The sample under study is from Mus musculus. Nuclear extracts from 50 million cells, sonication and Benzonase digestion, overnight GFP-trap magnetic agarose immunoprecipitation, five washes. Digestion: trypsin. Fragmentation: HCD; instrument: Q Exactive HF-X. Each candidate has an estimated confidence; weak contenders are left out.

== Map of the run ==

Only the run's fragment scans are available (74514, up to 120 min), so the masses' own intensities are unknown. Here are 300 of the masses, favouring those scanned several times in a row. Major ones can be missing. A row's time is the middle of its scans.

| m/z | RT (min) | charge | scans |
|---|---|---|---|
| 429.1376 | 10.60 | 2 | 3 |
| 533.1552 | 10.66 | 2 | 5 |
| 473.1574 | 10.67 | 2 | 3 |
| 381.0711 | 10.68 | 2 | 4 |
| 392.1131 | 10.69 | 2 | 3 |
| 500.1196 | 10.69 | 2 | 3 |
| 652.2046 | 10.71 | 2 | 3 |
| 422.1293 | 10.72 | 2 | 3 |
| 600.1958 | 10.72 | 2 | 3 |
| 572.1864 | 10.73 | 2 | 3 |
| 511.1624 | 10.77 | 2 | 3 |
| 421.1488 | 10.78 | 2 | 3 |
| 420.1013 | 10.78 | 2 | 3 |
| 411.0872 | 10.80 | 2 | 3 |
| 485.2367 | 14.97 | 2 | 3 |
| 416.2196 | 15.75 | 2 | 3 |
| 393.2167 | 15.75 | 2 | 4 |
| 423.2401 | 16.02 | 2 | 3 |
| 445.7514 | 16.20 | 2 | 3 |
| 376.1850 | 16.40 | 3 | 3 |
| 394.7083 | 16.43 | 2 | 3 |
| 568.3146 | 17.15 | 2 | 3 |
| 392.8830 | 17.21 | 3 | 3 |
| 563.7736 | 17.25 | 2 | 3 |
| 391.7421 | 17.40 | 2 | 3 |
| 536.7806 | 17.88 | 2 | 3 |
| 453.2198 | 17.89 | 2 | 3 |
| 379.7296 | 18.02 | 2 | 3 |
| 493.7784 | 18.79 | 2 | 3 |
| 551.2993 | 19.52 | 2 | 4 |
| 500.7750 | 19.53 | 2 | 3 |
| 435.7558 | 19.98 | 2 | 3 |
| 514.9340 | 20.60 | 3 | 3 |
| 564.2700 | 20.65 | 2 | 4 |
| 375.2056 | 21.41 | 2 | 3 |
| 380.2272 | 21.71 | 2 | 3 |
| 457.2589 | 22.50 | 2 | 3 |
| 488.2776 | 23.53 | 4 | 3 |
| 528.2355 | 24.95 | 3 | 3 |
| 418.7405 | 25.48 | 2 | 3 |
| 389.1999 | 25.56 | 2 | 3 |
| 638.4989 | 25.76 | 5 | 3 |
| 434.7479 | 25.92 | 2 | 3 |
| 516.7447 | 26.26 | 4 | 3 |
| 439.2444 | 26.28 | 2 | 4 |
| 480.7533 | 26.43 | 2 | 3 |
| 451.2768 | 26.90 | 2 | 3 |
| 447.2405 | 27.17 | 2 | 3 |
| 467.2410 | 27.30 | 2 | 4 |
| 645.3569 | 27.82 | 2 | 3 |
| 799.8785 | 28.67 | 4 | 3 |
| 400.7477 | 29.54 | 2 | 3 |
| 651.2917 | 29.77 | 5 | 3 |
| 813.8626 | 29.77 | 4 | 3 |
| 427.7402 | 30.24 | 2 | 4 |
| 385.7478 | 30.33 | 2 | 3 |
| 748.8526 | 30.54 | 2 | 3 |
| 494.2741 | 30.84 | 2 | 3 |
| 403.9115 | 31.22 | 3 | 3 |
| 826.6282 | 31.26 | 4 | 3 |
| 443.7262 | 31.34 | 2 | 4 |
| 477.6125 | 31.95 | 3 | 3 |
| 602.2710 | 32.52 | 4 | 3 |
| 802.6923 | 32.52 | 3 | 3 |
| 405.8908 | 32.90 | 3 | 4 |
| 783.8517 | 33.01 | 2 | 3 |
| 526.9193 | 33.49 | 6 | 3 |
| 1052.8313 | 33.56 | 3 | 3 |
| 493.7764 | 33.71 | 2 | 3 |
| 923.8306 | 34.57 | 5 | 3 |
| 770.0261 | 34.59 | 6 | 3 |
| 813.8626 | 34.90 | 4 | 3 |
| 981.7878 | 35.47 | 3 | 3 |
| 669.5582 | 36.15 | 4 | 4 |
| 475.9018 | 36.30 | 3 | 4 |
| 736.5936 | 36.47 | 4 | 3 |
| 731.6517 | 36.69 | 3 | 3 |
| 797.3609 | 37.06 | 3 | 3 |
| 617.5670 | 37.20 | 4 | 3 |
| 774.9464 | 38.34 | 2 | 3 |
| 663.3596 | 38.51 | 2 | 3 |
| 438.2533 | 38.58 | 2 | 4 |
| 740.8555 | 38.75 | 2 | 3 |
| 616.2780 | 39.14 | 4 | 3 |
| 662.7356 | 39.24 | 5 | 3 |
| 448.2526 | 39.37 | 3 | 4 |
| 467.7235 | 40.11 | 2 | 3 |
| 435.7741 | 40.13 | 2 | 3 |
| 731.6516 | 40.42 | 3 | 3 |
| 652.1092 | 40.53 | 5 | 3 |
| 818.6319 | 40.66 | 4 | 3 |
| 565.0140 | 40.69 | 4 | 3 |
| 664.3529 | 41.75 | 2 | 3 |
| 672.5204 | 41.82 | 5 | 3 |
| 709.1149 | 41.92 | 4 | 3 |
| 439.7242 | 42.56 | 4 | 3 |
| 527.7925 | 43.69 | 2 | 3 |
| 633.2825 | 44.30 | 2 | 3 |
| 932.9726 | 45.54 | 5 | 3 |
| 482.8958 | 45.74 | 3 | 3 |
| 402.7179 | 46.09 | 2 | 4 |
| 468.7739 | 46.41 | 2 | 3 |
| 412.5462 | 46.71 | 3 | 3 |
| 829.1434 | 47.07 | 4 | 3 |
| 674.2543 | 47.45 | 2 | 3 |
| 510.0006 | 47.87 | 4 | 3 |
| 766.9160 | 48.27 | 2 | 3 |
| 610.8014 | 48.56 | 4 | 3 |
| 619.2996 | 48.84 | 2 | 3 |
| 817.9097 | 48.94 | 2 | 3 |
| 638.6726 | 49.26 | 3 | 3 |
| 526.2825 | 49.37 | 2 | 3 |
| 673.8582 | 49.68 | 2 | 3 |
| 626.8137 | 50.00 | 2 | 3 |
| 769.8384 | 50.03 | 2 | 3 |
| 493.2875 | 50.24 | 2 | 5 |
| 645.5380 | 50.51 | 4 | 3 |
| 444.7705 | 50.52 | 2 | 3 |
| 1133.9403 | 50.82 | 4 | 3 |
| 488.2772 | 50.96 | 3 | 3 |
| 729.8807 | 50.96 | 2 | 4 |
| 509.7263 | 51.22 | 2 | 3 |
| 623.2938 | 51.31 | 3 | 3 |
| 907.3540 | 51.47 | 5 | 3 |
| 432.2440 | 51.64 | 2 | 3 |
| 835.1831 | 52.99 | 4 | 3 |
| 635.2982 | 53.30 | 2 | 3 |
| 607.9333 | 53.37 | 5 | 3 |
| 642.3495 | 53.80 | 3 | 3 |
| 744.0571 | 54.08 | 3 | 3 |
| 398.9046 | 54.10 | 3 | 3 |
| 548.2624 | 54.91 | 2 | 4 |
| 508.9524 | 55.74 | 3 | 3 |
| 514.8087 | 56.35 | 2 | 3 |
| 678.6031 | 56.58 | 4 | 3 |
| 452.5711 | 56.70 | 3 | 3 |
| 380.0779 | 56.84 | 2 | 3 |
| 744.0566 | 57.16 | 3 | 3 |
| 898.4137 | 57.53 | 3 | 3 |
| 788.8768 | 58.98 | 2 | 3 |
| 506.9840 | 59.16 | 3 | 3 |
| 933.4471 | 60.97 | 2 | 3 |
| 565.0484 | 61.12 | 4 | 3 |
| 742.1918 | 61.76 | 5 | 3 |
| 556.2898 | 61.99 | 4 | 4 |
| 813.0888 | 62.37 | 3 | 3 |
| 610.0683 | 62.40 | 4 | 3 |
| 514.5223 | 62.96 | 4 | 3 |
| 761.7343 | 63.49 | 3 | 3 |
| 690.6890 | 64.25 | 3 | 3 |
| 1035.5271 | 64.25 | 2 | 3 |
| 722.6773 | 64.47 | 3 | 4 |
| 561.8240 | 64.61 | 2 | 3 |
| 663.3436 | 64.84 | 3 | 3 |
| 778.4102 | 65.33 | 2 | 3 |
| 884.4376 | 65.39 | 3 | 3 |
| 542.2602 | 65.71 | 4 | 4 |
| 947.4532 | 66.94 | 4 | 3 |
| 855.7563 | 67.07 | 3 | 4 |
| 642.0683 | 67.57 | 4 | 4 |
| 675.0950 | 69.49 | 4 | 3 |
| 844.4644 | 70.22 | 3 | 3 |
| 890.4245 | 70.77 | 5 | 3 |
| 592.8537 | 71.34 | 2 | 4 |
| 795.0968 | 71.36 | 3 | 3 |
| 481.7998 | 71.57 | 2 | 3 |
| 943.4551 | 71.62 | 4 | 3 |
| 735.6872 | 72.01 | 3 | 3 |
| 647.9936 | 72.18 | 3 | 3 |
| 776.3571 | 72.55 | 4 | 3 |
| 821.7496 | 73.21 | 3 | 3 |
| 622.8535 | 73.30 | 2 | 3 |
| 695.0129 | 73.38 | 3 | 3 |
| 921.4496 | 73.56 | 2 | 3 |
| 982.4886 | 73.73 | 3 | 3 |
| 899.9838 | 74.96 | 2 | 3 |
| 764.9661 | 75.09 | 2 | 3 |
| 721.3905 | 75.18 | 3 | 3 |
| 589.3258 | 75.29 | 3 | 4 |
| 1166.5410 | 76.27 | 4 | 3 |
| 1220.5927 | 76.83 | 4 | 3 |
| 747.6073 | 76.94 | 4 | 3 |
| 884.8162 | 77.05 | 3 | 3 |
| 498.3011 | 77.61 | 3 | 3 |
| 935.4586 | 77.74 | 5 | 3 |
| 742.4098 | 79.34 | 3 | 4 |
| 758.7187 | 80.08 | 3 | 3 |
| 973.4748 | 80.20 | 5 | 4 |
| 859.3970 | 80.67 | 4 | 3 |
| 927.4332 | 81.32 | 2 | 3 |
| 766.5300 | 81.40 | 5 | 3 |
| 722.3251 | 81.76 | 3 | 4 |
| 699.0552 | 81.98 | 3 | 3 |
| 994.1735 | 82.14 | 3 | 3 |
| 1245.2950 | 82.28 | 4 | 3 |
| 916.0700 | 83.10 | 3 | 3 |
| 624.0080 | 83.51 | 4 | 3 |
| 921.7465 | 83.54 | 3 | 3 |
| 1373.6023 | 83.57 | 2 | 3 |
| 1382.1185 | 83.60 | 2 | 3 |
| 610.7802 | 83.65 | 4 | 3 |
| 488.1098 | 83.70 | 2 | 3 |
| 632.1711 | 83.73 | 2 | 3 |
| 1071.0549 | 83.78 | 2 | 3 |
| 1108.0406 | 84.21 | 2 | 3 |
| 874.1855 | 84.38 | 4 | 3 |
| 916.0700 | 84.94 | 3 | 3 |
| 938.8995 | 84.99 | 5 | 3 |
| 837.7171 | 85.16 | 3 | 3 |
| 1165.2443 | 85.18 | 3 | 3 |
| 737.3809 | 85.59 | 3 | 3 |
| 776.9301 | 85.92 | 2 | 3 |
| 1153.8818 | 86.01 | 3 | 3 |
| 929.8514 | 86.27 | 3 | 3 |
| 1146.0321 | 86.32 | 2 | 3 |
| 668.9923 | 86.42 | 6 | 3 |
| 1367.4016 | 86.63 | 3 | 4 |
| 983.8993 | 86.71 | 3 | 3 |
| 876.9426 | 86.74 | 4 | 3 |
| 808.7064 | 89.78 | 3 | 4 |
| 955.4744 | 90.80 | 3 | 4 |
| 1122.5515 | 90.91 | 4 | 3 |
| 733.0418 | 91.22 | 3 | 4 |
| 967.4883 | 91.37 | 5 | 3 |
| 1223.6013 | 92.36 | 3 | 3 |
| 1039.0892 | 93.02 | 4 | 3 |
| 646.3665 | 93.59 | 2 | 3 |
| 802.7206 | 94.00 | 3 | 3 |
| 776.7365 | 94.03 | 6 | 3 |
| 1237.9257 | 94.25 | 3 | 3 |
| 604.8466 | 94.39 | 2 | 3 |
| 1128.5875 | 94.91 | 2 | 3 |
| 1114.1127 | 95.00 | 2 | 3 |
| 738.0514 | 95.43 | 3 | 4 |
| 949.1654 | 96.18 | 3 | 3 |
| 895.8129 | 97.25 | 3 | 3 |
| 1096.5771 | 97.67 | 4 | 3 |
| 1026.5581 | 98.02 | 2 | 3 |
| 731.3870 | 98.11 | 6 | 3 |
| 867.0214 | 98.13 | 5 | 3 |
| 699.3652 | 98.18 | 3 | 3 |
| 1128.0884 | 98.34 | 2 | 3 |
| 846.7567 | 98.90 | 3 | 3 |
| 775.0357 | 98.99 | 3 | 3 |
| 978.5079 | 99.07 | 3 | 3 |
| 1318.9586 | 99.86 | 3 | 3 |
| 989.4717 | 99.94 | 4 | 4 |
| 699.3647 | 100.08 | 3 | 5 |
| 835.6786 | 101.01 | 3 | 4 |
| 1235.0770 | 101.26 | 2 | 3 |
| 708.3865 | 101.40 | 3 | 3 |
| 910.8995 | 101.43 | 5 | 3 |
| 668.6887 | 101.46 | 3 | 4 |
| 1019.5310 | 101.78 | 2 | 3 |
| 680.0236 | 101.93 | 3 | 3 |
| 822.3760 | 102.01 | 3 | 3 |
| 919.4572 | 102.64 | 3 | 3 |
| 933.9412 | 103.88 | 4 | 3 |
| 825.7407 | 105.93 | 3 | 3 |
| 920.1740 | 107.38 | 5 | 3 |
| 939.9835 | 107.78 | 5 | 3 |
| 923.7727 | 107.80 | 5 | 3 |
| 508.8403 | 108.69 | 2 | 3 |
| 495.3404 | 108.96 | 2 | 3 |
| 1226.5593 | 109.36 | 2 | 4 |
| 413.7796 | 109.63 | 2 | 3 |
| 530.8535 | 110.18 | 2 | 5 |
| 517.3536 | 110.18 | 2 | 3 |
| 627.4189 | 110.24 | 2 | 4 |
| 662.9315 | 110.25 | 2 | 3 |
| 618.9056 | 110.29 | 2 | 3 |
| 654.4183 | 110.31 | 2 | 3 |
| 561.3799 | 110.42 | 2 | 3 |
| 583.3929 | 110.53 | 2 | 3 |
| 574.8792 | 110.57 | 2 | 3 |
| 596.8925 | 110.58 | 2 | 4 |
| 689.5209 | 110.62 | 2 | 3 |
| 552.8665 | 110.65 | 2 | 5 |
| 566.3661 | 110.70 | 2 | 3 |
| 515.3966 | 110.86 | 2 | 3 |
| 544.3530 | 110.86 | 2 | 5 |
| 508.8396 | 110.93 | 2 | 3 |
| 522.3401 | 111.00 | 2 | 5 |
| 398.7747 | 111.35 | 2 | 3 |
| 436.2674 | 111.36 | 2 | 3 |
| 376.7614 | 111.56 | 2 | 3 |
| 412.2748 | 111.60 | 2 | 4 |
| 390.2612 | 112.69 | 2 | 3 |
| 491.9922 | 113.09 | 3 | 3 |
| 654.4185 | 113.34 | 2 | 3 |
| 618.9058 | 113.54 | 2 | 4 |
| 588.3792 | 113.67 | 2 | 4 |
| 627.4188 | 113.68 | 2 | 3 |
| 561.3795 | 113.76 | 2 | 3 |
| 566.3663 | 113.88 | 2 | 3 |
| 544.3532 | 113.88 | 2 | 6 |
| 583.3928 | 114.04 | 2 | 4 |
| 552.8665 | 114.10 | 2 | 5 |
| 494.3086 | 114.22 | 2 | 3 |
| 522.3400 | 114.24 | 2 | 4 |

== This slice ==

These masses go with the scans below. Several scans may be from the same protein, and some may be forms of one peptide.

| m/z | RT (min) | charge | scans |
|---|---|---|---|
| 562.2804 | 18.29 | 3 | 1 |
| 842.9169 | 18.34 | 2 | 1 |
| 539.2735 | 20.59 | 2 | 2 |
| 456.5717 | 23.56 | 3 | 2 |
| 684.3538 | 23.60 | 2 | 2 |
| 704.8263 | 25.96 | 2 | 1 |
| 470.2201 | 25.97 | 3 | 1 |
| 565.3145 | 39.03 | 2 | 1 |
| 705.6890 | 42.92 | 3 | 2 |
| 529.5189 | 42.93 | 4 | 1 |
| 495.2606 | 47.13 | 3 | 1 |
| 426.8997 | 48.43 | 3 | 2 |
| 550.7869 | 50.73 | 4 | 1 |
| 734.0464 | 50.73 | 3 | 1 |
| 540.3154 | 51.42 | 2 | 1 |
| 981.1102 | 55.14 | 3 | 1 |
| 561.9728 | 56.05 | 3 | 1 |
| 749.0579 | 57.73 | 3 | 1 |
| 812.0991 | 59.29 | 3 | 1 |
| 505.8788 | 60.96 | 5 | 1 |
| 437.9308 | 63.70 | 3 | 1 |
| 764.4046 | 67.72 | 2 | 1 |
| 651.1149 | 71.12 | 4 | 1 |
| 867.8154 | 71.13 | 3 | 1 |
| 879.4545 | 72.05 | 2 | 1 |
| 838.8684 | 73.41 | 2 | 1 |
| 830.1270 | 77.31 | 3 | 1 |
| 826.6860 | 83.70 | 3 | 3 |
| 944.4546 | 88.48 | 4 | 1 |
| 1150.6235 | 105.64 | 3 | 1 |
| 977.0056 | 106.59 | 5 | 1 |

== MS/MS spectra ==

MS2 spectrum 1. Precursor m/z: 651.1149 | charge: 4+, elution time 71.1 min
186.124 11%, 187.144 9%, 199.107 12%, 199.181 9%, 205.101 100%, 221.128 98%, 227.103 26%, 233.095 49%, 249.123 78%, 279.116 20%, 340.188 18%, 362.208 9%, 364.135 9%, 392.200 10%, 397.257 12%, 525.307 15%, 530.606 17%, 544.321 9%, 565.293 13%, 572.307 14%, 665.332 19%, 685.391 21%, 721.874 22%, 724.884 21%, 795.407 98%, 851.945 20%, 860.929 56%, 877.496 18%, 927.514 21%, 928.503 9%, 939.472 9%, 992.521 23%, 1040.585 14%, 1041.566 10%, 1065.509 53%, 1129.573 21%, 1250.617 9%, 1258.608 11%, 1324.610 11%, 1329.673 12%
Peak annotations:
ion	m/z
y13^2	724.884
b5	572.307
b6	685.391
b8	927.514
b9	1040.585
Possible peptides:
  KVSQEILELLNTTTAKEQSIVEK (tentative)
Source protein: N(6)-adenosine-methyltransferase catalytic subunit METTL3 (Mettl3, Q8C3P7), if the peptide is right
Apparently also in the isolation window: TMMFLAEHDYGLFHLK, charge 3, m/z 651.65; its peaks: b2 233.095, b3 364.135, y3 397.257, y4 544.321, y7 877.496, y8 992.521, y9 1129.573

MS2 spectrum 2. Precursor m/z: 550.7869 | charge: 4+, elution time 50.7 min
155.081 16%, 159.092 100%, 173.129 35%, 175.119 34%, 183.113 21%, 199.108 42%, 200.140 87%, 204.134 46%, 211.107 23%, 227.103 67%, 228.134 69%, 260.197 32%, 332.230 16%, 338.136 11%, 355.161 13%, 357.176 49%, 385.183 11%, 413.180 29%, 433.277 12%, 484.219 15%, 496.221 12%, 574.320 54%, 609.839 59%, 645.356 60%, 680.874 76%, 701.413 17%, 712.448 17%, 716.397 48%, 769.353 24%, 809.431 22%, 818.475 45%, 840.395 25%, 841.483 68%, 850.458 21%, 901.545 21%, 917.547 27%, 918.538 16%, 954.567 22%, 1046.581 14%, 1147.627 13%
Peak annotations:
ion	m/z
y2	204.134
y3	332.230
y4	433.277
y7	818.475
y8	917.547
y9	1046.581
y10	1147.627
y10^2	574.320
y11^2	609.839
y12^2	645.356
y13^2	680.874
y14^2	716.397
y15^2	809.431
b2	228.134
b3	357.176
b6	769.353
b7	840.395
b2-NH3	211.107
a2	200.140
int. EP-CO	199.108
int. EP	227.103
int. PEW	413.180
int. PEWA	484.219
immonium W	159.092
Possible peptides:
  NLEPEWAAAATEVKEQTKGK (confident)
Source protein: Protein disulfide-isomerase A6 (Pdia6, Q922R8)

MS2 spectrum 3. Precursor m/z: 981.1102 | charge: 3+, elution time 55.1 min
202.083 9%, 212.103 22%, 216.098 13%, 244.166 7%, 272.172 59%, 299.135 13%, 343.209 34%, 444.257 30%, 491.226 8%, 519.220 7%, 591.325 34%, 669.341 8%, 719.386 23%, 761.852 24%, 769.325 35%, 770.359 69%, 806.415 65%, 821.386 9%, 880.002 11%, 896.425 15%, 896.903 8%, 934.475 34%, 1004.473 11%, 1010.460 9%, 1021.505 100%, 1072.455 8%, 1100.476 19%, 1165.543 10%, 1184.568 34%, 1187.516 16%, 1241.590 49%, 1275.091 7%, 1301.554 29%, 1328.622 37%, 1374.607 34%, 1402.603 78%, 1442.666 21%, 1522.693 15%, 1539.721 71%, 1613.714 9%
Peak annotations:
ion	m/z
y2	272.172
y3	343.209
y4	444.257
y5	591.325
y6	719.386
y7	806.415
y8	934.475
y9	1021.505
y10	1184.568
y11	1241.590
y12	1328.622
y13	1442.666
y14	1539.721
y14^2	770.359
y23^2	1275.091
b7	769.325
b10	1100.476
b11	1187.516
b12	1301.554
b13	1402.603
y9-NH3	1004.473
y14-NH3	1522.693
y14-NH3^2	761.852
a13	1374.607
int. SN	202.083
int. PN	212.103
int. NT	216.098
int. PNS	299.135
int. QSQF	491.226
int. PNSGY	519.220
Possible peptides:
  GGYDGYRPSFSNTPNSGYSQSQFTAPR (confident)
Source protein: Caprin-1 (Caprin1, Q60865)

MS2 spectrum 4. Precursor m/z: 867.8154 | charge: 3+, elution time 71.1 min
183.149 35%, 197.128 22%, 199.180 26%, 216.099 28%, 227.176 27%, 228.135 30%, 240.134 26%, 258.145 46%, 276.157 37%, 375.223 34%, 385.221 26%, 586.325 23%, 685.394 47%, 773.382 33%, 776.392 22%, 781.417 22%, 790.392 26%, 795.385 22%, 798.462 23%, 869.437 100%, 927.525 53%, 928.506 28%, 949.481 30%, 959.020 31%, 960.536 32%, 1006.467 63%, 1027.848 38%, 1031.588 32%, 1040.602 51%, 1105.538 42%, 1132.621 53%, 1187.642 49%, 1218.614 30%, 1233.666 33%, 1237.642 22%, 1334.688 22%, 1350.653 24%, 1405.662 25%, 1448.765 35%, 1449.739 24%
Peak annotations:
ion	m/z
y2	276.157
y3	375.223
y8	960.536
y9	1031.588
y10	1132.621
y11	1233.666
y13	1448.765
y14^2	781.417
y17^2	959.020
y21^2	1187.642
b6	685.394
b7	798.462
b8	927.525
b9	1040.602
y2-H2O	258.145
int. IL-CO	199.180
int. SQ	216.099
int. IL	227.176
int. LN	228.135
Possible peptides:
  KVSQEILELLNTTTAKEQSIVEK (confident)
Source protein: N(6)-adenosine-methyltransferase catalytic subunit METTL3 (Mettl3, Q8C3P7)

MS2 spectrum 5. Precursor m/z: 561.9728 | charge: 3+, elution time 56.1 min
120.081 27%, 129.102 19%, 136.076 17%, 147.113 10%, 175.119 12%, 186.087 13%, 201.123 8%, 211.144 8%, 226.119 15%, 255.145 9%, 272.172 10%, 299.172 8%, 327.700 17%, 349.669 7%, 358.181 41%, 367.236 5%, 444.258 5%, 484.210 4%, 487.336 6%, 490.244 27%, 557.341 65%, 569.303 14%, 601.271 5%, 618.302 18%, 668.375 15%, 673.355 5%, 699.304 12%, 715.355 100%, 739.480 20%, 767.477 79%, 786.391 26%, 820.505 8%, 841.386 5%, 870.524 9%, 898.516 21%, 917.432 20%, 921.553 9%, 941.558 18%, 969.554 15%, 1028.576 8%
Peak annotations:
ion	m/z
y1	175.119
y2	272.172
y4	490.244
y5	618.302
y6	715.355
y6^2	358.181
y7	786.391
y8	917.432
b4	444.258
b5	557.341
b6^2	327.700
b7	767.477
b8	898.516
b9	969.554
y2-NH3	255.145
y5-NH3	601.271
y6-NH3^2	349.669
a7	739.480
a8	870.524
a9	941.558
int. LS	201.123
int. LP	211.144
int. PQ	226.119
Possible peptides:
  RLSSLPLMAPQSMPR (confident)
Source protein: G2 and S phase-expressed protein 1 (Gtse1, Q8R080)

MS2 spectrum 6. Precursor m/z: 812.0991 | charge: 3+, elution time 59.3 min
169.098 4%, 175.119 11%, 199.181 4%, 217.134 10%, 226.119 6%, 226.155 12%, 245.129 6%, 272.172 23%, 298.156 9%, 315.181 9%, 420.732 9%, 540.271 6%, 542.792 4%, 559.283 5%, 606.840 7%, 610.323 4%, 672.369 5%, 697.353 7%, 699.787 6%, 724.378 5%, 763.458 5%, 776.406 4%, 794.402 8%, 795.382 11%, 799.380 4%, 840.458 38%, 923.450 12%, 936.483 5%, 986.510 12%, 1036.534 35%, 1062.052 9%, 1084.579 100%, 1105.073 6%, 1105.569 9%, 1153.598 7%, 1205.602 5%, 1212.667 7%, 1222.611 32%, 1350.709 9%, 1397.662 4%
Peak annotations:
ion	m/z
y1	175.119
y2	272.172
y5	559.283
y6	672.369
y8	840.458
y8^2	420.732
y10	1084.579
y10^2	542.792
y11	1212.667
y11^2	606.840
y20^2	1105.073
y21^2	1153.598
b2	226.155
b6	610.323
b7	697.353
b8	794.402
b9	923.450
b10	1036.534
b11	1222.611
b12	1350.709
b13^2	724.378
b8-H2O	776.406
b11-NH3	1205.602
int. PA	169.098
int. PF-CO	217.134
int. PF	245.129
int. WK	315.181
y20^2 isotope	1105.569
Possible peptides:
  KPSPAESPELWKPFPAIASEPR (confident)
Source protein: Chromosome alignment-maintaining phosphoprotein 1 (Champ1, Q8K327)

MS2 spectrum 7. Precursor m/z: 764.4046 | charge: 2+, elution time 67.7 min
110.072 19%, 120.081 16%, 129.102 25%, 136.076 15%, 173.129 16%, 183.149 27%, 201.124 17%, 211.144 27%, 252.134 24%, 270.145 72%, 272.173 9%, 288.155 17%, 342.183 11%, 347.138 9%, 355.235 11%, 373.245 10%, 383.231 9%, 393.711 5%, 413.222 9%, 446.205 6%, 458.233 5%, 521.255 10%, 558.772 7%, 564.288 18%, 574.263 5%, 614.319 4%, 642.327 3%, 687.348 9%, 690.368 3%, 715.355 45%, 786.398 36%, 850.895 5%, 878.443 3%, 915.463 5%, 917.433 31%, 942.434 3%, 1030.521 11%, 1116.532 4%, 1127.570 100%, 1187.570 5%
Against scan 5, the neutral mass is about 156.10 Da lighter. Recurring here: that scan's y2, y6, y7 and y8. Moved by the same mass: that scan's b4 to 288.155 (b3 here).
Peak annotations:
ion	m/z
y2	272.173
y6	715.355
y7	786.398
y8	917.433
y9	1030.521
y10	1127.570
y10^2	564.288
b2	201.124
b3	288.155
b3-H2O	270.145
b4-H2O	383.231
a2	173.129
int. LP-CO	183.149
int. LP	211.144
int. PLM	342.183
int. QSM	347.138
int. PLMA	413.222
Possible peptides:
  LSSLPLMAPQSMPR (confident)
Source protein: G2 and S phase-expressed protein 1 (Gtse1, Q8R080)

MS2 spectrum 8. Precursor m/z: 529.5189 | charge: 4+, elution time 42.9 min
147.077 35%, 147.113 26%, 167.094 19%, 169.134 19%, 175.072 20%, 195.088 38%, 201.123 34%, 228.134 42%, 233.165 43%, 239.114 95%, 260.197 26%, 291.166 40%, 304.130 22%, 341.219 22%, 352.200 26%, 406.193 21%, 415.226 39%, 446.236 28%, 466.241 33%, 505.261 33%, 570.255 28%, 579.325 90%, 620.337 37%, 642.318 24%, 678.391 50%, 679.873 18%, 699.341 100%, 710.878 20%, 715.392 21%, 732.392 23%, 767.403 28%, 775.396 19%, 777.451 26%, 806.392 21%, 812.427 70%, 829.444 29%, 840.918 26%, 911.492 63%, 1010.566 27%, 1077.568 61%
Peak annotations:
ion	m/z
y1	147.113
y5	620.337
y6	767.403
y9	1077.568
y12^2	710.878
y13^2	775.396
y14^2	840.918
b2	175.072
b3-H2O	304.130
a2	147.077
Possible peptides:
  SSFIMESQKPNVFSETRK (fairly confident)
Source protein: Chromosome alignment-maintaining phosphoprotein 1 (Champ1, Q8K327)

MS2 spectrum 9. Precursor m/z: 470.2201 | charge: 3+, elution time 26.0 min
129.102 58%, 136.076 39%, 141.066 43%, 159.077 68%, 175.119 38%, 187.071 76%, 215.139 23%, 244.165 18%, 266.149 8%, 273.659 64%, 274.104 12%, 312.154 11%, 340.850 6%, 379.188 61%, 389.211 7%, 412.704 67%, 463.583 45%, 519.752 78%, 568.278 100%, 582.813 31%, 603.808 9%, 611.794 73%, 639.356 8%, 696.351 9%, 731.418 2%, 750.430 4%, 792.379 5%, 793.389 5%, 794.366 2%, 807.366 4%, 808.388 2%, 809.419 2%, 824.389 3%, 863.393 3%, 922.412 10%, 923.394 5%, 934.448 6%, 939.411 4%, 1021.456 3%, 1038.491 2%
Peak annotations:
ion	m/z
y1	175.119
y5^2	273.659
y7^2	412.704
y9	1038.491
y9^2	519.752
y10^2	568.278
y10^3	379.188
y11^2	611.794
b2	187.071
b3	274.104
y7-NH3	807.366
a2	159.077
int. PVD	312.154
immonium Y	136.076
Possible peptides:
  GESPVDYDGGRTR (confident)
Source protein: Protein disulfide-isomerase A6 (Pdia6, Q922R8)

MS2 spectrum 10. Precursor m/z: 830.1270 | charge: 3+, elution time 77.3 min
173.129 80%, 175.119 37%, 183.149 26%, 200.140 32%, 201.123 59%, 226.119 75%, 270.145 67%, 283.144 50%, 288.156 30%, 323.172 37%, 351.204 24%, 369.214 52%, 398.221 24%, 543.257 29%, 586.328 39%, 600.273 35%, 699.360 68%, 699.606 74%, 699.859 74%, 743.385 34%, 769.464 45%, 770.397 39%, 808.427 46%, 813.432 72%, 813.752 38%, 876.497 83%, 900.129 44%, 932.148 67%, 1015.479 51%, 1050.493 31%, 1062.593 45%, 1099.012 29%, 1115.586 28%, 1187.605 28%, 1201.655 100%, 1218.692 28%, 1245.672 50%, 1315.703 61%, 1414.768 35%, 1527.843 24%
Peak annotations:
ion	m/z
y1	175.119
y7	876.497
y10	1201.655
y11	1315.703
y12	1414.768
y13	1527.843
b2	201.123
b3	288.156
y3-NH3^2	200.140
b3-H2O	270.145
b4-H2O	369.214
b8-H2O	743.385
a2	173.129
Possible peptides:
  SLSVLSSSTVIVNPDIPEAYKLR (fairly confident)
Source protein: Replication protein A 70 kDa DNA-binding subunit (Rpa1, Q8VEE4)

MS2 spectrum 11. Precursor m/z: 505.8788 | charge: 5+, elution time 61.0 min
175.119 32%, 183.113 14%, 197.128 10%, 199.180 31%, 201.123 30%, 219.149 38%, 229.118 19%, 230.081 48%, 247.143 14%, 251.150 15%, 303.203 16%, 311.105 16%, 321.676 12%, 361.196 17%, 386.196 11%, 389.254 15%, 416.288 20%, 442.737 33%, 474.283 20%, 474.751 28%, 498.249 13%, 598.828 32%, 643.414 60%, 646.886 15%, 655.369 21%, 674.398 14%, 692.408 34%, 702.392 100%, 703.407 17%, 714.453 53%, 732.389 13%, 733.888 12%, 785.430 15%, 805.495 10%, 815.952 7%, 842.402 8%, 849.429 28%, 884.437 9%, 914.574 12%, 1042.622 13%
Peak annotations:
ion	m/z
y1	175.119
y5^2	321.676
y6^2	386.196
y7^2	442.737
y10^2	598.828
y11^2	655.369
y14^2	815.952
b2	247.143
b19^3	732.389
y8-NH3^2	498.249
y12-NH3^2	703.407
b8-H2O^2	474.751
a2	219.149
Possible peptides:
  FVEVYKEAHLLALQIESHSRR (fairly confident)
Source protein: G2 and S phase-expressed protein 1 (Gtse1, Q8R080)

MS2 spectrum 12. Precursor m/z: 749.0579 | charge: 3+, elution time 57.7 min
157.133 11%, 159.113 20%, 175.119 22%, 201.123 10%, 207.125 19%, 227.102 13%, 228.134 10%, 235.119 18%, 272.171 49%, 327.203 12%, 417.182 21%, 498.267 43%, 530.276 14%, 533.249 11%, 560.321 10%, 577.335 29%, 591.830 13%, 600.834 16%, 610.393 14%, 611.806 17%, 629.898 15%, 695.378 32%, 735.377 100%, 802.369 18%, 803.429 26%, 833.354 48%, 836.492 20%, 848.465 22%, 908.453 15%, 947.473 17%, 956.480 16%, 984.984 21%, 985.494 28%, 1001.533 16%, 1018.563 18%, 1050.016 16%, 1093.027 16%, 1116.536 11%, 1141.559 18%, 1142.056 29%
Peak annotations:
ion	m/z
y1	175.119
y2	272.171
y4	498.267
y7	833.354
y7^2	417.182
y10	1116.536
y16^2	908.453
b5	577.335
b7	803.429
b9	1001.533
b11^2	600.834
y7-H3PO4	735.377
y8-H3PO4	848.465
y10-H3PO4	1018.563
y17-NH3^2	956.480
b4-NH3^2	207.125
b11-H2O^2	591.830
int. PE	227.102
int. PTK	327.203
int. PTKAVL	610.393
Possible peptides:
  KSTLFPEPTKAVLPAS[+79.9663]PEPR (confident)
Source protein: Chromosome alignment-maintaining phosphoprotein 1 (Champ1, Q8K327)

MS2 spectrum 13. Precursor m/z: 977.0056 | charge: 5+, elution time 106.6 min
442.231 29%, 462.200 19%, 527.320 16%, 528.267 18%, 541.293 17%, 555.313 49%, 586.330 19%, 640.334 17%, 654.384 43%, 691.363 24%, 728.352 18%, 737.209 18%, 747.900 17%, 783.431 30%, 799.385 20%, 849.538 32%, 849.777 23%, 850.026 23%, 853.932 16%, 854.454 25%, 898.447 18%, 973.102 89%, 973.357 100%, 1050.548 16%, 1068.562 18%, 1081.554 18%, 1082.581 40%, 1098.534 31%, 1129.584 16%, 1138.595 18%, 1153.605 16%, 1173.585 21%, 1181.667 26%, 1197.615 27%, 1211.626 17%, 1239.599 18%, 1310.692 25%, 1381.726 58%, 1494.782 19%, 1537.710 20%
Peak annotations: nothing assigned
Possible peptides: no confident match

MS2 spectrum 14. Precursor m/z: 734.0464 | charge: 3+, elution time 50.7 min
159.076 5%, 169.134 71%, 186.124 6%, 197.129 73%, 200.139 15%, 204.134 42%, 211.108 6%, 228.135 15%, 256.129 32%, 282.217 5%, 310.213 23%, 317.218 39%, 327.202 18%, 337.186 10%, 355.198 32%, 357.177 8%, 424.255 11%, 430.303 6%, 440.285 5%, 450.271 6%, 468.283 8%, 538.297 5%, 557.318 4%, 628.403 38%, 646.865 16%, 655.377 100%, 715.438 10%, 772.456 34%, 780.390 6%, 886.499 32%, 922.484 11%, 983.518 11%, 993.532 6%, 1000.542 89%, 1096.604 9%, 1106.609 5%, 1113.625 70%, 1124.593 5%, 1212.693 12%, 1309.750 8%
The same neutral mass as scan 2, at another charge and at about the same time. Recurring here: scan 2's b2, b3 and y2.
Peak annotations:
ion	m/z
y2	204.134
y17^2	922.484
b2	228.135
b3	357.177
y2-H2O	186.124
y8-H2O^2	450.271
b2-NH3	211.108
a2	200.139
Possible peptides:
  NLEPEWAAAATEVKEQTKGK (tentative)
Source protein: Protein disulfide-isomerase A6 (Pdia6, Q922R8), if the peptide is right
Apparently also in the isolation window: SAPVINNGSPTILGK, charge 2, m/z 734.41; its peaks: b2 159.076, b3 256.129, y3 317.218, b4 355.198, y4 430.303, b5 468.283, y6 628.403, y7 715.438, y8 772.456, y9 886.499, y10 1000.542, y11 1113.625, y12 1212.693, y13 1309.750

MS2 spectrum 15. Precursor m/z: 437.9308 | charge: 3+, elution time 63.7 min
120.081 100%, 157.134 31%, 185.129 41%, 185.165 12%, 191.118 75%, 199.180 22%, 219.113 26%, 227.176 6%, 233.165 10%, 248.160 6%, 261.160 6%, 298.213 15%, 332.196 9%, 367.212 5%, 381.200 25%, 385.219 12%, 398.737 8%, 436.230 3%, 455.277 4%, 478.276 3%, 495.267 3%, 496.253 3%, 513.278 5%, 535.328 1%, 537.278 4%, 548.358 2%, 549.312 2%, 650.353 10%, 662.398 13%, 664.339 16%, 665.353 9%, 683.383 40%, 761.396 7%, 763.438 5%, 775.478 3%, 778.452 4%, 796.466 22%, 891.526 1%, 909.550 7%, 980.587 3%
Peak annotations:
ion	m/z
y2	248.160
y3	385.219
y4	513.278
y6	683.383
y7	796.466
y7^2	398.737
y8	909.550
y8^2	455.277
y9	980.587
b2	219.113
b3	332.196
y3-H2O	367.212
y4-H2O	495.267
y4-NH3	496.253
y7-H2O	778.452
a2	191.118
int. LA-CO	157.134
int. LA	185.129
int. LL-CO	199.180
int. LL	227.176
int. FL-CO	233.165
int. FL	261.160
int. LAL	298.213
int. GLQH	436.230
immonium F	120.081
Possible peptides:
  AFLALLGLQHTK (confident)
Source protein: Ras-responsive element-binding protein 1 (Rreb1, Q3UH06)

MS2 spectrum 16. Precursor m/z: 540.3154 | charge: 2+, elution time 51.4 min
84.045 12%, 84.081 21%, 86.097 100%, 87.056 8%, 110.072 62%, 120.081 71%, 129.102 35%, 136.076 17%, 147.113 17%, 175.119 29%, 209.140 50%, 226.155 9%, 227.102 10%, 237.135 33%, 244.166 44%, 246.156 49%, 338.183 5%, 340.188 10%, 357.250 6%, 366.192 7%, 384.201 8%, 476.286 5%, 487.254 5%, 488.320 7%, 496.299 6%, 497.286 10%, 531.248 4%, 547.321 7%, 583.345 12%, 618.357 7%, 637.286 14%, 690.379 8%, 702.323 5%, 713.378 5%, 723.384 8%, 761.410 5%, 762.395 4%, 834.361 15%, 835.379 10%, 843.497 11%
Peak annotations:
ion	m/z
y1	147.113
y2	244.166
y3	357.250
y5	583.345
y7	843.497
b2	237.135
b3	384.201
b4	497.286
b6	723.384
y1-H2O	129.102
y2-H2O	226.155
b3-H2O	366.192
a2	209.140
int. PE	227.102
int. LPE	340.188
int. FLPE	487.254
immonium E-H2O	84.045
immonium K-NH3	84.081
immonium L/I	86.097
immonium H	110.072
immonium F	120.081
Possible peptides:
  HVFLPELPK (confident)
Source protein: Chromosome alignment-maintaining phosphoprotein 1 (Champ1, Q8K327)

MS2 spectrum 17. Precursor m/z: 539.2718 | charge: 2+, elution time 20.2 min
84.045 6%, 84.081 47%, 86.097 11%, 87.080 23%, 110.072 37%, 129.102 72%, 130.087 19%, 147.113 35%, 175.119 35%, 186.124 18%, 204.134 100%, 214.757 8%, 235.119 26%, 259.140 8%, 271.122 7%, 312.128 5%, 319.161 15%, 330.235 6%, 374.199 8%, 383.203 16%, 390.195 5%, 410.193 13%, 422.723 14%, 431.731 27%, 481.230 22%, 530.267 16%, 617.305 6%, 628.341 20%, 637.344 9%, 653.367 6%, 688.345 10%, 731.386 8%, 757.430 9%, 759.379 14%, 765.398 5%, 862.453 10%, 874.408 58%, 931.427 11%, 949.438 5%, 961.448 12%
Peak annotations:
ion	m/z
y1	147.113
y2	204.134
y3	319.161
y4	390.195
b5	617.305
b6	688.345
b7	759.379
b8	874.408
b9	931.427
y1-H2O	129.102
y1-NH3	130.087
y2-H2O	186.124
b2-NH3	271.122
a7	731.386
p-H2O^2	530.267
immonium E-H2O	84.045
immonium K-NH3	84.081
Possible peptides:
  MRVETAADGK (confident)
Source protein: General transcription factor IIE subunit 1 (Gtf2e1, Q9D0D5)

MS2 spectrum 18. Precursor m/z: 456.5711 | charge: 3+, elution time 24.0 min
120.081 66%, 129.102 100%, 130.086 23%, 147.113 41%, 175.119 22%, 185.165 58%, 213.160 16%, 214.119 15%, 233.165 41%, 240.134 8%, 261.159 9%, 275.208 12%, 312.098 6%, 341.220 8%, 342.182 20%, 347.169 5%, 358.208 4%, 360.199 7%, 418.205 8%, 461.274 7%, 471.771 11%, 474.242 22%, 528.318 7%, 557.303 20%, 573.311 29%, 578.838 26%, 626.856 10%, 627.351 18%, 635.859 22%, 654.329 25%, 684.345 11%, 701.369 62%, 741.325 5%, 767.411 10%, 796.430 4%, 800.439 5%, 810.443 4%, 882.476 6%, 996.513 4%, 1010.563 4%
Peak annotations:
ion	m/z
y1	147.113
y6	741.325
y1-H2O	129.102
y1-NH3	130.086
y3-H2O	347.169
b2-NH3	240.134
b2-H2O^2	120.081
Possible peptides:
  KQLEKDFNSMK (tentative)
Source protein: Large ribosomal subunit protein uL3 (Rpl3, P27659), if the peptide is right
Apparently also in the isolation window: LVQVNGQR, charge 2, m/z 457.26; its peaks: y1 175.119, b2 213.160, b3 341.220, y3 360.199, y4 474.242, y5 573.311, y6 701.369, y7 800.439

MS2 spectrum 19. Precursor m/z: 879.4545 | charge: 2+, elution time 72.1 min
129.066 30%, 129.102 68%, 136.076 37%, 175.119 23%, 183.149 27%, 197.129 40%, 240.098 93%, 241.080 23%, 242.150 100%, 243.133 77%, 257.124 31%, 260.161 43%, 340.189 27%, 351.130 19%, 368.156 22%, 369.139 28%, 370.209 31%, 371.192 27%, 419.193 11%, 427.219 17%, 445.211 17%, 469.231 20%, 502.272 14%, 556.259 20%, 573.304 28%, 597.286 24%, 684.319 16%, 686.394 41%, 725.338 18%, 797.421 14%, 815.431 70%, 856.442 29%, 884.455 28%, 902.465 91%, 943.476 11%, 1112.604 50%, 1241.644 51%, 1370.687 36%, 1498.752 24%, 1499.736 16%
Peak annotations:
ion	m/z
y2	260.161
y7	856.442
y8	943.476
b4	502.272
b5	573.304
b6	686.394
b7	815.431
b8	902.465
b10	1112.604
b11	1241.644
b12	1370.687
b13	1498.752
y2-H2O	242.150
y2-NH3	243.133
y3-H2O	370.209
y3-NH3	371.192
b7-H2O	797.421
b8-H2O	884.455
int. QQ	257.124
int. PLE	340.189
int. LESP	427.219
int. LMEA	445.211
int. PLEE	469.231
int. PLEEQ	597.286
Possible peptides:
  KLMEALESPLEEQQI (confident)
Source protein: Chromosome alignment-maintaining phosphoprotein 1 (Champ1, Q8K327)

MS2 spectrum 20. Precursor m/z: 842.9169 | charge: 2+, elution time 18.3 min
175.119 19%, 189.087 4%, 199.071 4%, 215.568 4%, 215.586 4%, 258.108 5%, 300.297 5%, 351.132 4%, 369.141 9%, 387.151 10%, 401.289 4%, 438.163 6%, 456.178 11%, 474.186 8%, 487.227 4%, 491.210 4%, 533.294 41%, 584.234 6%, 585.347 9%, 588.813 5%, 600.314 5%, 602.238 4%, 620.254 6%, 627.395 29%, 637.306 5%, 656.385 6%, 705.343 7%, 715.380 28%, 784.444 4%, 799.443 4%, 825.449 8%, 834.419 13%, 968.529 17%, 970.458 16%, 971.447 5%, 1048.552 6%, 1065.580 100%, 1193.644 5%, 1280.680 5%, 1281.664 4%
Peak annotations:
ion	m/z
y1	175.119
y5	585.347
y6	656.385
y7	784.444
y9	968.529
y10	1065.580
y10^2	533.294
y11	1193.644
y12	1280.680
b6	620.254
y10-NH3	1048.552
y11-NH3^2	588.813
b2-H2O	199.071
b4-H2O	387.151
b5-H2O	474.186
b6-H2O	602.238
a2	189.087
Possible peptides:
  ESSTSQPPSQAGPQKR (confident)
Source protein: G2 and S phase-expressed protein 1 (Gtse1, Q8R080)

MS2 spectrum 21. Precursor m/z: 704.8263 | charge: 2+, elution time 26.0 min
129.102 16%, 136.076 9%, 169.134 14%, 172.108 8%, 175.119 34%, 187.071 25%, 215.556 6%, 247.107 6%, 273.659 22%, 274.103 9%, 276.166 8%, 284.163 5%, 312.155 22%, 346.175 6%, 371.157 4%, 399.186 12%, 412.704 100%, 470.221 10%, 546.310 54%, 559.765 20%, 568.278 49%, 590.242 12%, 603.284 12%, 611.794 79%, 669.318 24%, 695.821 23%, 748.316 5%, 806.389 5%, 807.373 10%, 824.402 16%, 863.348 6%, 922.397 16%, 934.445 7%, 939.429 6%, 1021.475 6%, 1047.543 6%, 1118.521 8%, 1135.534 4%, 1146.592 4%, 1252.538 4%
Same neutral mass as scan 9, in a different charge state and at about the same time. Shared peaks include scan 9's b2, b3, y1, y7^2, y10^2 and y11^2.
Peak annotations:
ion	m/z
y1	175.119
y2	276.166
y5	546.310
y7	824.402
y7^2	412.704
y8	939.429
y10^2	568.278
y11^2	611.794
b2	187.071
b3	274.103
b4	371.157
b5	470.221
b7	748.316
b8	863.348
y7-H2O	806.389
y7-NH3	807.373
y8-NH3	922.397
y9-NH3	1021.475
y10-NH3	1118.521
y10-NH3^2	559.765
y11-NH3^2	603.284
p-H2O^2	695.821
int. SPV	284.163
int. PVD	312.155
int. SPVD	399.186
int. PVDYD	590.242
immonium Y	136.076
Possible peptides:
  GESPVDYDGGRTR (confident)
Source protein: Protein disulfide-isomerase A6 (Pdia6, Q922R8)

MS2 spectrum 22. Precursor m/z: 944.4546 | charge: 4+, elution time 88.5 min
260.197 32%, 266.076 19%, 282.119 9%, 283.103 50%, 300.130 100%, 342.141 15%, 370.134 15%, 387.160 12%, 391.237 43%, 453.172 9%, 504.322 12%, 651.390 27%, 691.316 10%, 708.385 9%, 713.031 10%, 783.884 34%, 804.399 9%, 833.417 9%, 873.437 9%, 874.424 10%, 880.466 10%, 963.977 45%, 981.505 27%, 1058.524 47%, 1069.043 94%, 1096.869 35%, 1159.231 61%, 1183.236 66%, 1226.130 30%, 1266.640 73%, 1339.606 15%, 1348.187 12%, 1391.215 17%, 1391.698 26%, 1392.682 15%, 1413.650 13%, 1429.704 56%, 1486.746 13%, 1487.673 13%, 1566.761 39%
Peak annotations:
ion	m/z
y2	260.197
y3	391.237
y4	504.322
y5	651.390
y7	880.466
y8	981.505
y11	1266.640
y12	1429.704
y13	1566.761
y13^2	783.884
y14^2	833.417
y17^2	963.977
y19^2	1069.043
y19^3	713.031
y22^2	1226.130
y31^3	1159.231
b3	300.130
b4	387.160
b3-H2O	282.119
b3-NH3	283.103
b4-NH3	370.134
b25-NH3^2	1339.606
Possible peptides:
  NNASTDYDLSDKSINPLGGFVHYGEVTNDFIMLK (fairly confident)
Source protein: Large ribosomal subunit protein uL3 (Rpl3, P27659)

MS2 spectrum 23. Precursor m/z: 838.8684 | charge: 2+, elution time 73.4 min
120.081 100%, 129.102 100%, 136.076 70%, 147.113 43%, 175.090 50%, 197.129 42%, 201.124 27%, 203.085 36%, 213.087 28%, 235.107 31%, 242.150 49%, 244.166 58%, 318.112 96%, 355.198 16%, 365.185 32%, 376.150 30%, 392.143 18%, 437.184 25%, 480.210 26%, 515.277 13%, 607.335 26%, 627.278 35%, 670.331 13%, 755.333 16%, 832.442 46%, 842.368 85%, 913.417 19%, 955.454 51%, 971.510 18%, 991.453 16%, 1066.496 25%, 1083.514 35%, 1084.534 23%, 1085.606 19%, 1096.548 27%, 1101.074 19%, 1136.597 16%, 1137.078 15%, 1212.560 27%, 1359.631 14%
Peak annotations:
ion	m/z
y1	147.113
y3	365.185
y4	480.210
y5	627.278
y6	755.333
y7	842.368
y8	955.454
y9	1083.514
y10	1212.560
y11	1359.631
b2	203.085
b3	318.112
y1-H2O	129.102
y9-NH3	1066.496
a2	175.090
int. LS	201.124
int. QL	242.150
int. DFE	392.143
immonium F	120.081
Possible peptides:
  MADFEQLSQFDSMK (confident)
Source protein: Chromodomain-helicase-DNA-binding protein 9 (Chd9, Q8BYH8)

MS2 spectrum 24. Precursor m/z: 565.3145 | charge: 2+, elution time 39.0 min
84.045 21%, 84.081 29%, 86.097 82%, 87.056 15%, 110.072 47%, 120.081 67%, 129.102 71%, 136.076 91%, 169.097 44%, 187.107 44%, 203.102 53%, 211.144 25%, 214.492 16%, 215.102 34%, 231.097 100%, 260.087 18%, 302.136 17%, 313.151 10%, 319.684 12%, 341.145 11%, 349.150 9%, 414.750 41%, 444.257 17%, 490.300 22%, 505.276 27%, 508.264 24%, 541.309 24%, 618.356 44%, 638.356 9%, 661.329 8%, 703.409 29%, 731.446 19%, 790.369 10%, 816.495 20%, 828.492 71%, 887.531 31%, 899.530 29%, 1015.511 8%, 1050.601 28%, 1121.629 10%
Peak annotations:
ion	m/z
y4	505.276
y5	618.356
y6	731.446
y7	828.492
y7^2	414.750
y8	899.530
b2	231.097
b3	302.136
a2	203.102
immonium E-H2O	84.045
immonium L/I	86.097
Possible peptides:
  TEAPLLTQTR (confident)
Source protein: Sodium channel modifier 1 (Scnm1, Q8K136)

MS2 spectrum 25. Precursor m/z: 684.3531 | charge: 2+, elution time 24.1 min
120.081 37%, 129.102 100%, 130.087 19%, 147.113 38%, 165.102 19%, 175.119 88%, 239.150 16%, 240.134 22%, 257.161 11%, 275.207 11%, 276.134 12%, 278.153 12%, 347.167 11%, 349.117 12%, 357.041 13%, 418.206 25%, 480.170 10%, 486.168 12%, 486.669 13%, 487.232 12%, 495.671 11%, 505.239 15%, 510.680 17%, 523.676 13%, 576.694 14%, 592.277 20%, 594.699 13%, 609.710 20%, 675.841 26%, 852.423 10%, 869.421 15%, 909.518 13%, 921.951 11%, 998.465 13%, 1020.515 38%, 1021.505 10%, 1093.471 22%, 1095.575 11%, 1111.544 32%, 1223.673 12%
Peak annotations:
ion	m/z
y1	147.113
y2	278.153
y7	869.421
y8	998.465
y9	1111.544
b2	257.161
y1-H2O	129.102
y1-NH3	130.087
b2-H2O	239.150
b2-NH3	240.134
p-NH3^2	675.841
int. KDFN	505.239
immonium F	120.081
Possible peptides:
  KQLEKDFNSMK (confident)
Source protein: Large ribosomal subunit protein uL3 (Rpl3, P27659)

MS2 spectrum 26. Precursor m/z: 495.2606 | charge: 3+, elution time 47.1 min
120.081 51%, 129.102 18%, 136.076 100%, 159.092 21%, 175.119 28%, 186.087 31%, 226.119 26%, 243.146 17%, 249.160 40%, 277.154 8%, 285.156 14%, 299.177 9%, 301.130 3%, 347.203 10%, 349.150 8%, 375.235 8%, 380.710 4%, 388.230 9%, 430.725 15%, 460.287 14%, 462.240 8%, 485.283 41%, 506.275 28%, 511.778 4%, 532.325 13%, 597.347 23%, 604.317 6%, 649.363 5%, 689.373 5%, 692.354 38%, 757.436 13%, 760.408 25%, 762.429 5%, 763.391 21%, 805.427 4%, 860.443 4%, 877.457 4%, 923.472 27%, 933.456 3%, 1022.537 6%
Peak annotations:
ion	m/z
y1	175.119
y3	347.203
y4	460.287
y5	597.347
y5^2	299.177
y6	760.408
y6^2	380.710
y7	923.472
y8	1022.537
y8^2	511.778
y10^2	604.317
b2	277.154
b4	462.240
a2	249.160
int. AN	186.087
int. ANV	285.156
int. YH	301.130
int. YAN	349.150
immonium Y	136.076
Possible peptides:
  LYANVYYHITAR (confident)
Source protein: Chromosome alignment-maintaining phosphoprotein 1 (Champ1, Q8K327)
Apparently also in the isolation window: AGPAWMVTR, charge 2, m/z 494.76; its peaks: b3 226.119, y3 375.235, y4 506.275, y5 692.354, y6 763.391, y7 860.443

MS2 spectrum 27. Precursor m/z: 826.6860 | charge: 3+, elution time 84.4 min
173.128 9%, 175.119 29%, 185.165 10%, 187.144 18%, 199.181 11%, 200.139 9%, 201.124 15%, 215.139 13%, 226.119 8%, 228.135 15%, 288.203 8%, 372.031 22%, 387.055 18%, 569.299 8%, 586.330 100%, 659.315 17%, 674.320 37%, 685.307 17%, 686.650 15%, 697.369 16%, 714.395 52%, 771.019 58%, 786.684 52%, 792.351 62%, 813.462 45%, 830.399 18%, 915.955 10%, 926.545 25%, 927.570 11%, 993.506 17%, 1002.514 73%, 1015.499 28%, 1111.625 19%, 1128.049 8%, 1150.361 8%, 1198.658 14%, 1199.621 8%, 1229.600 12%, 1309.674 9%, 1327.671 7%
Peak annotations: nothing assigned
Possible peptides: no peptide assigned

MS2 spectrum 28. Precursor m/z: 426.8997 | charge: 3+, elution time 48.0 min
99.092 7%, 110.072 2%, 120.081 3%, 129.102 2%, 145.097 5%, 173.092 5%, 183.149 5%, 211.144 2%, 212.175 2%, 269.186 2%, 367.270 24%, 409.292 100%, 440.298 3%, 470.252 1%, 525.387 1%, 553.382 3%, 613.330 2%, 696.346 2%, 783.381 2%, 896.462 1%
Peak annotations:
ion	m/z
y3	470.252
y5	696.346
y6	783.381
y7	896.462
b2	173.092
y1-H2O	129.102
a2	145.097
immonium H	110.072
Possible peptides:
  TALPLSPEHWK (fairly confident)
Source protein: Chromosome alignment-maintaining phosphoprotein 1 (Champ1, Q8K327)

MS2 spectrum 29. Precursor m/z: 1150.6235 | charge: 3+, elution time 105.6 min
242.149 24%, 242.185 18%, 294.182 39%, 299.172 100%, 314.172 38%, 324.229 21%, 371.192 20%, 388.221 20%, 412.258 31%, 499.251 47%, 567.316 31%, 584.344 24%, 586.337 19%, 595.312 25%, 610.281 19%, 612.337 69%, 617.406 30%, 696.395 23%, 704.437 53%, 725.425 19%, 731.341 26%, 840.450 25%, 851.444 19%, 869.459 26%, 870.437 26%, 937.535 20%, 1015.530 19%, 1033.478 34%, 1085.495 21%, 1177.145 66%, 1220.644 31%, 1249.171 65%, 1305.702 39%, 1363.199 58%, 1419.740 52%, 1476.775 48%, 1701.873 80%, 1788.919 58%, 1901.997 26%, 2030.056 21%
Peak annotations:
ion	m/z
y2	294.182
y5	617.406
y6	704.437
y15	1701.873
y15^2	851.444
y16	1788.919
y17	1901.997
y18	2030.056
y18^2	1015.530
y21^2	1177.145
y22^2	1220.644
y23^2	1249.171
y24^2	1305.702
b3	314.172
b4	371.192
b5	499.251
b6	612.337
b7	725.425
b8	840.450
b6-NH3	595.312
a6	584.344
int. QL	242.149
int. LK	242.185
int. LGQ	299.172
int. PLI	324.229
int. LGQL	412.258
Possible peptides:
  AELGQLIDLGSPLIQLSPEADKENVDSPLLKF (confident)
Source protein: G2 and S phase-expressed protein 1 (Gtse1, Q8R080)

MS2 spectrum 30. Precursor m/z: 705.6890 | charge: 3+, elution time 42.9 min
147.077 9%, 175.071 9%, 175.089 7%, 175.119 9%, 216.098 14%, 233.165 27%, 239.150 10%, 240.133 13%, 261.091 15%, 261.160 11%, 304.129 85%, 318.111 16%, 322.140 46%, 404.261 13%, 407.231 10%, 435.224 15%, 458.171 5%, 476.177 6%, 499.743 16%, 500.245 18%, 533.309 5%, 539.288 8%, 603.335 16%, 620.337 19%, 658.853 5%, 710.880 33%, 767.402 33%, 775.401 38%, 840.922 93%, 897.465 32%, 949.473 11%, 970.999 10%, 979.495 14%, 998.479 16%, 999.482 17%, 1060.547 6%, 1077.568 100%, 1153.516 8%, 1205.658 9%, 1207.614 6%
Same neutral mass as scan 8, at another charge and at about the same time. Recurring here: that scan's b2, y5, y6, y9, y12^2, y13^2 and y14^2.
Peak annotations:
ion	m/z
y3	404.261
y4	533.309
y5	620.337
y6	767.402
y9	1077.568
y9^2	539.288
y10	1205.658
y10^2	603.335
y12^2	710.880
y13^2	775.401
y14^2	840.922
y15^2	897.465
y16^2	970.999
b2	175.071
b3	322.140
b4	435.224
y9-NH3	1060.547
y11-NH3^2	658.853
b3-H2O	304.129
a2	147.077
a4	407.231
int. SQ	216.098
int. FI-CO	233.165
int. ME	261.091
int. FI	261.160
int. MESQ	476.177
Possible peptides:
  SSFIMESQKPNVFSETRK (confident)
Source protein: Chromosome alignment-maintaining phosphoprotein 1 (Champ1, Q8K327)

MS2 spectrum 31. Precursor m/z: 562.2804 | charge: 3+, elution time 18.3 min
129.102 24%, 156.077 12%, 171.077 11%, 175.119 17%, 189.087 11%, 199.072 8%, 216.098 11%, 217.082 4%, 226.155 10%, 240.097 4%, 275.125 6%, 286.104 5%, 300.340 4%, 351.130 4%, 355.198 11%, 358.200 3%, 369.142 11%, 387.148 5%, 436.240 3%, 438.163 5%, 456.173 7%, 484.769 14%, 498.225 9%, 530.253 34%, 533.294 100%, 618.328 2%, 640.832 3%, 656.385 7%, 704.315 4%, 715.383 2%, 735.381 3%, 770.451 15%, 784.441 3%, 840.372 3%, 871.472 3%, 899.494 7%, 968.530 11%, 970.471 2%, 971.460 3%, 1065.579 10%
The same neutral mass as scan 20, in a different charge state and at about the same time. Recurring here: scan 20's y1, y6, y7, y9, y10 and y10^2.
Peak annotations:
ion	m/z
y1	175.119
y6	656.385
y7	784.441
y8	871.472
y8^2	436.240
y9	968.530
y9^2	484.769
y10	1065.579
y10^2	533.294
y12^2	640.832
b2	217.082
b2-H2O	199.072
b3-H2O	286.104
b4-H2O	387.148
a2	189.087
int. SQ	216.098
Possible peptides:
  ESSTSQPPSQAGPQKR (confident)
Source protein: G2 and S phase-expressed protein 1 (Gtse1, Q8R080)

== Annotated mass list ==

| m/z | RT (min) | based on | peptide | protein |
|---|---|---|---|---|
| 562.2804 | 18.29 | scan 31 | ESSTSQPPSQAGPQKR | Gtse1 |
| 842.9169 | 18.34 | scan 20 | ESSTSQPPSQAGPQKR | Gtse1 |
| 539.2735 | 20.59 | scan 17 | MRVETAADGK | Gtf2e1 |
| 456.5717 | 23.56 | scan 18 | KQLEKDFNSMK (uncertain) | Rpl3, if the peptide is right |
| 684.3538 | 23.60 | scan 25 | KQLEKDFNSMK | Rpl3 |
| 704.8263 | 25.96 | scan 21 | GESPVDYDGGRTR | Pdia6 |
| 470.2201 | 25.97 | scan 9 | GESPVDYDGGRTR | Pdia6 |
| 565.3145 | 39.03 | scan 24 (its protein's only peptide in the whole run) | TEAPLLTQTR | Scnm1 (rests on one peptide) |
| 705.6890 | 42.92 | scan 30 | SSFIMESQKPNVFSETRK | Champ1 |
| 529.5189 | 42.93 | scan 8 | SSFIMESQKPNVFSETRK | Champ1 |
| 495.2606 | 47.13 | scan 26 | LYANVYYHITAR | Champ1 |
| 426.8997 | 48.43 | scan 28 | TALPLSPEHWK | Champ1 |
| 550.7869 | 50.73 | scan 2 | NLEPEWAAAATEVKEQTKGK | Pdia6 |
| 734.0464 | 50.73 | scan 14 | NLEPEWAAAATEVKEQTKGK (uncertain) | Pdia6, if the peptide is right |
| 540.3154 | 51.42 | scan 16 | HVFLPELPK | Champ1 |
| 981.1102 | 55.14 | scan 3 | GGYDGYRPSFSNTPNSGYSQSQFTAPR | Caprin1 |
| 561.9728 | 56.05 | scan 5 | RLSSLPLMAPQSMPR | Gtse1 |
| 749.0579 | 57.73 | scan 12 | KSTLFPEPTKAVLPAS[+79.9663]PEPR | Champ1 |
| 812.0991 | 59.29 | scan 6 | KPSPAESPELWKPFPAIASEPR | Champ1 |
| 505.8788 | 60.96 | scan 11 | FVEVYKEAHLLALQIESHSRR | Gtse1 |
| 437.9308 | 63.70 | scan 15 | AFLALLGLQHTK | Rreb1 |
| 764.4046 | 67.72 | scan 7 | LSSLPLMAPQSMPR | Gtse1 |
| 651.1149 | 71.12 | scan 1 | KVSQEILELLNTTTAKEQSIVEK (uncertain) | Mettl3, if the peptide is right |
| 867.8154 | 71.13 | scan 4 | KVSQEILELLNTTTAKEQSIVEK | Mettl3 |
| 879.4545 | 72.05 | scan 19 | KLMEALESPLEEQQI | Champ1 |
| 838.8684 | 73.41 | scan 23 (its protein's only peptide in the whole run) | MADFEQLSQFDSMK | Chd9 (rests on one peptide) |
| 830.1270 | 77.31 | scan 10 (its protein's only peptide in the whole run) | SLSVLSSSTVIVNPDIPEAYKLR | Rpa1 (rests on one peptide) |
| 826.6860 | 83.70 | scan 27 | unknown | - |
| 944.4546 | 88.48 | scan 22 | NNASTDYDLSDKSINPLGGFVHYGEVTNDFIMLK | Rpl3 |
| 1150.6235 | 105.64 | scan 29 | AELGQLIDLGSPLIQLSPEADKENVDSPLLKF | Gtse1 |
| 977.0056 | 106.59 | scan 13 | unknown | - |

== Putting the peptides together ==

- Scans 2, 9 and 21: 2 peptides of Protein disulfide-isomerase A6 (Pdia6, Q922R8). These scans cover residues 195-214 and 246-258 of its 440 residues. Scan 14 may belong here too.
- Scans 5, 7, 11, 20, 29 and 31: 5 peptides of G2 and S phase-expressed protein 1 (Gtse1, Q8R080). These scans cover residues 80-100, 198-213, 523-537 and 710-741 of its 741 residues.
- Scans 6, 8, 12, 16, 19, 26, 28 and 30: 7 peptides of Chromosome alignment-maintaining phosphoprotein 1 (Champ1, Q8K327). These scans cover residues 73-84, 270-291, 389-399, 471-488, 517-536, 547-555 and 788-802 of its 802 residues.
- Scans 22 and 25: 2 peptides of Large ribosomal subunit protein uL3 (Rpl3, P27659). These scans cover residues 144-154 and 301-334 of its 403 residues. Scan 18 may belong here too.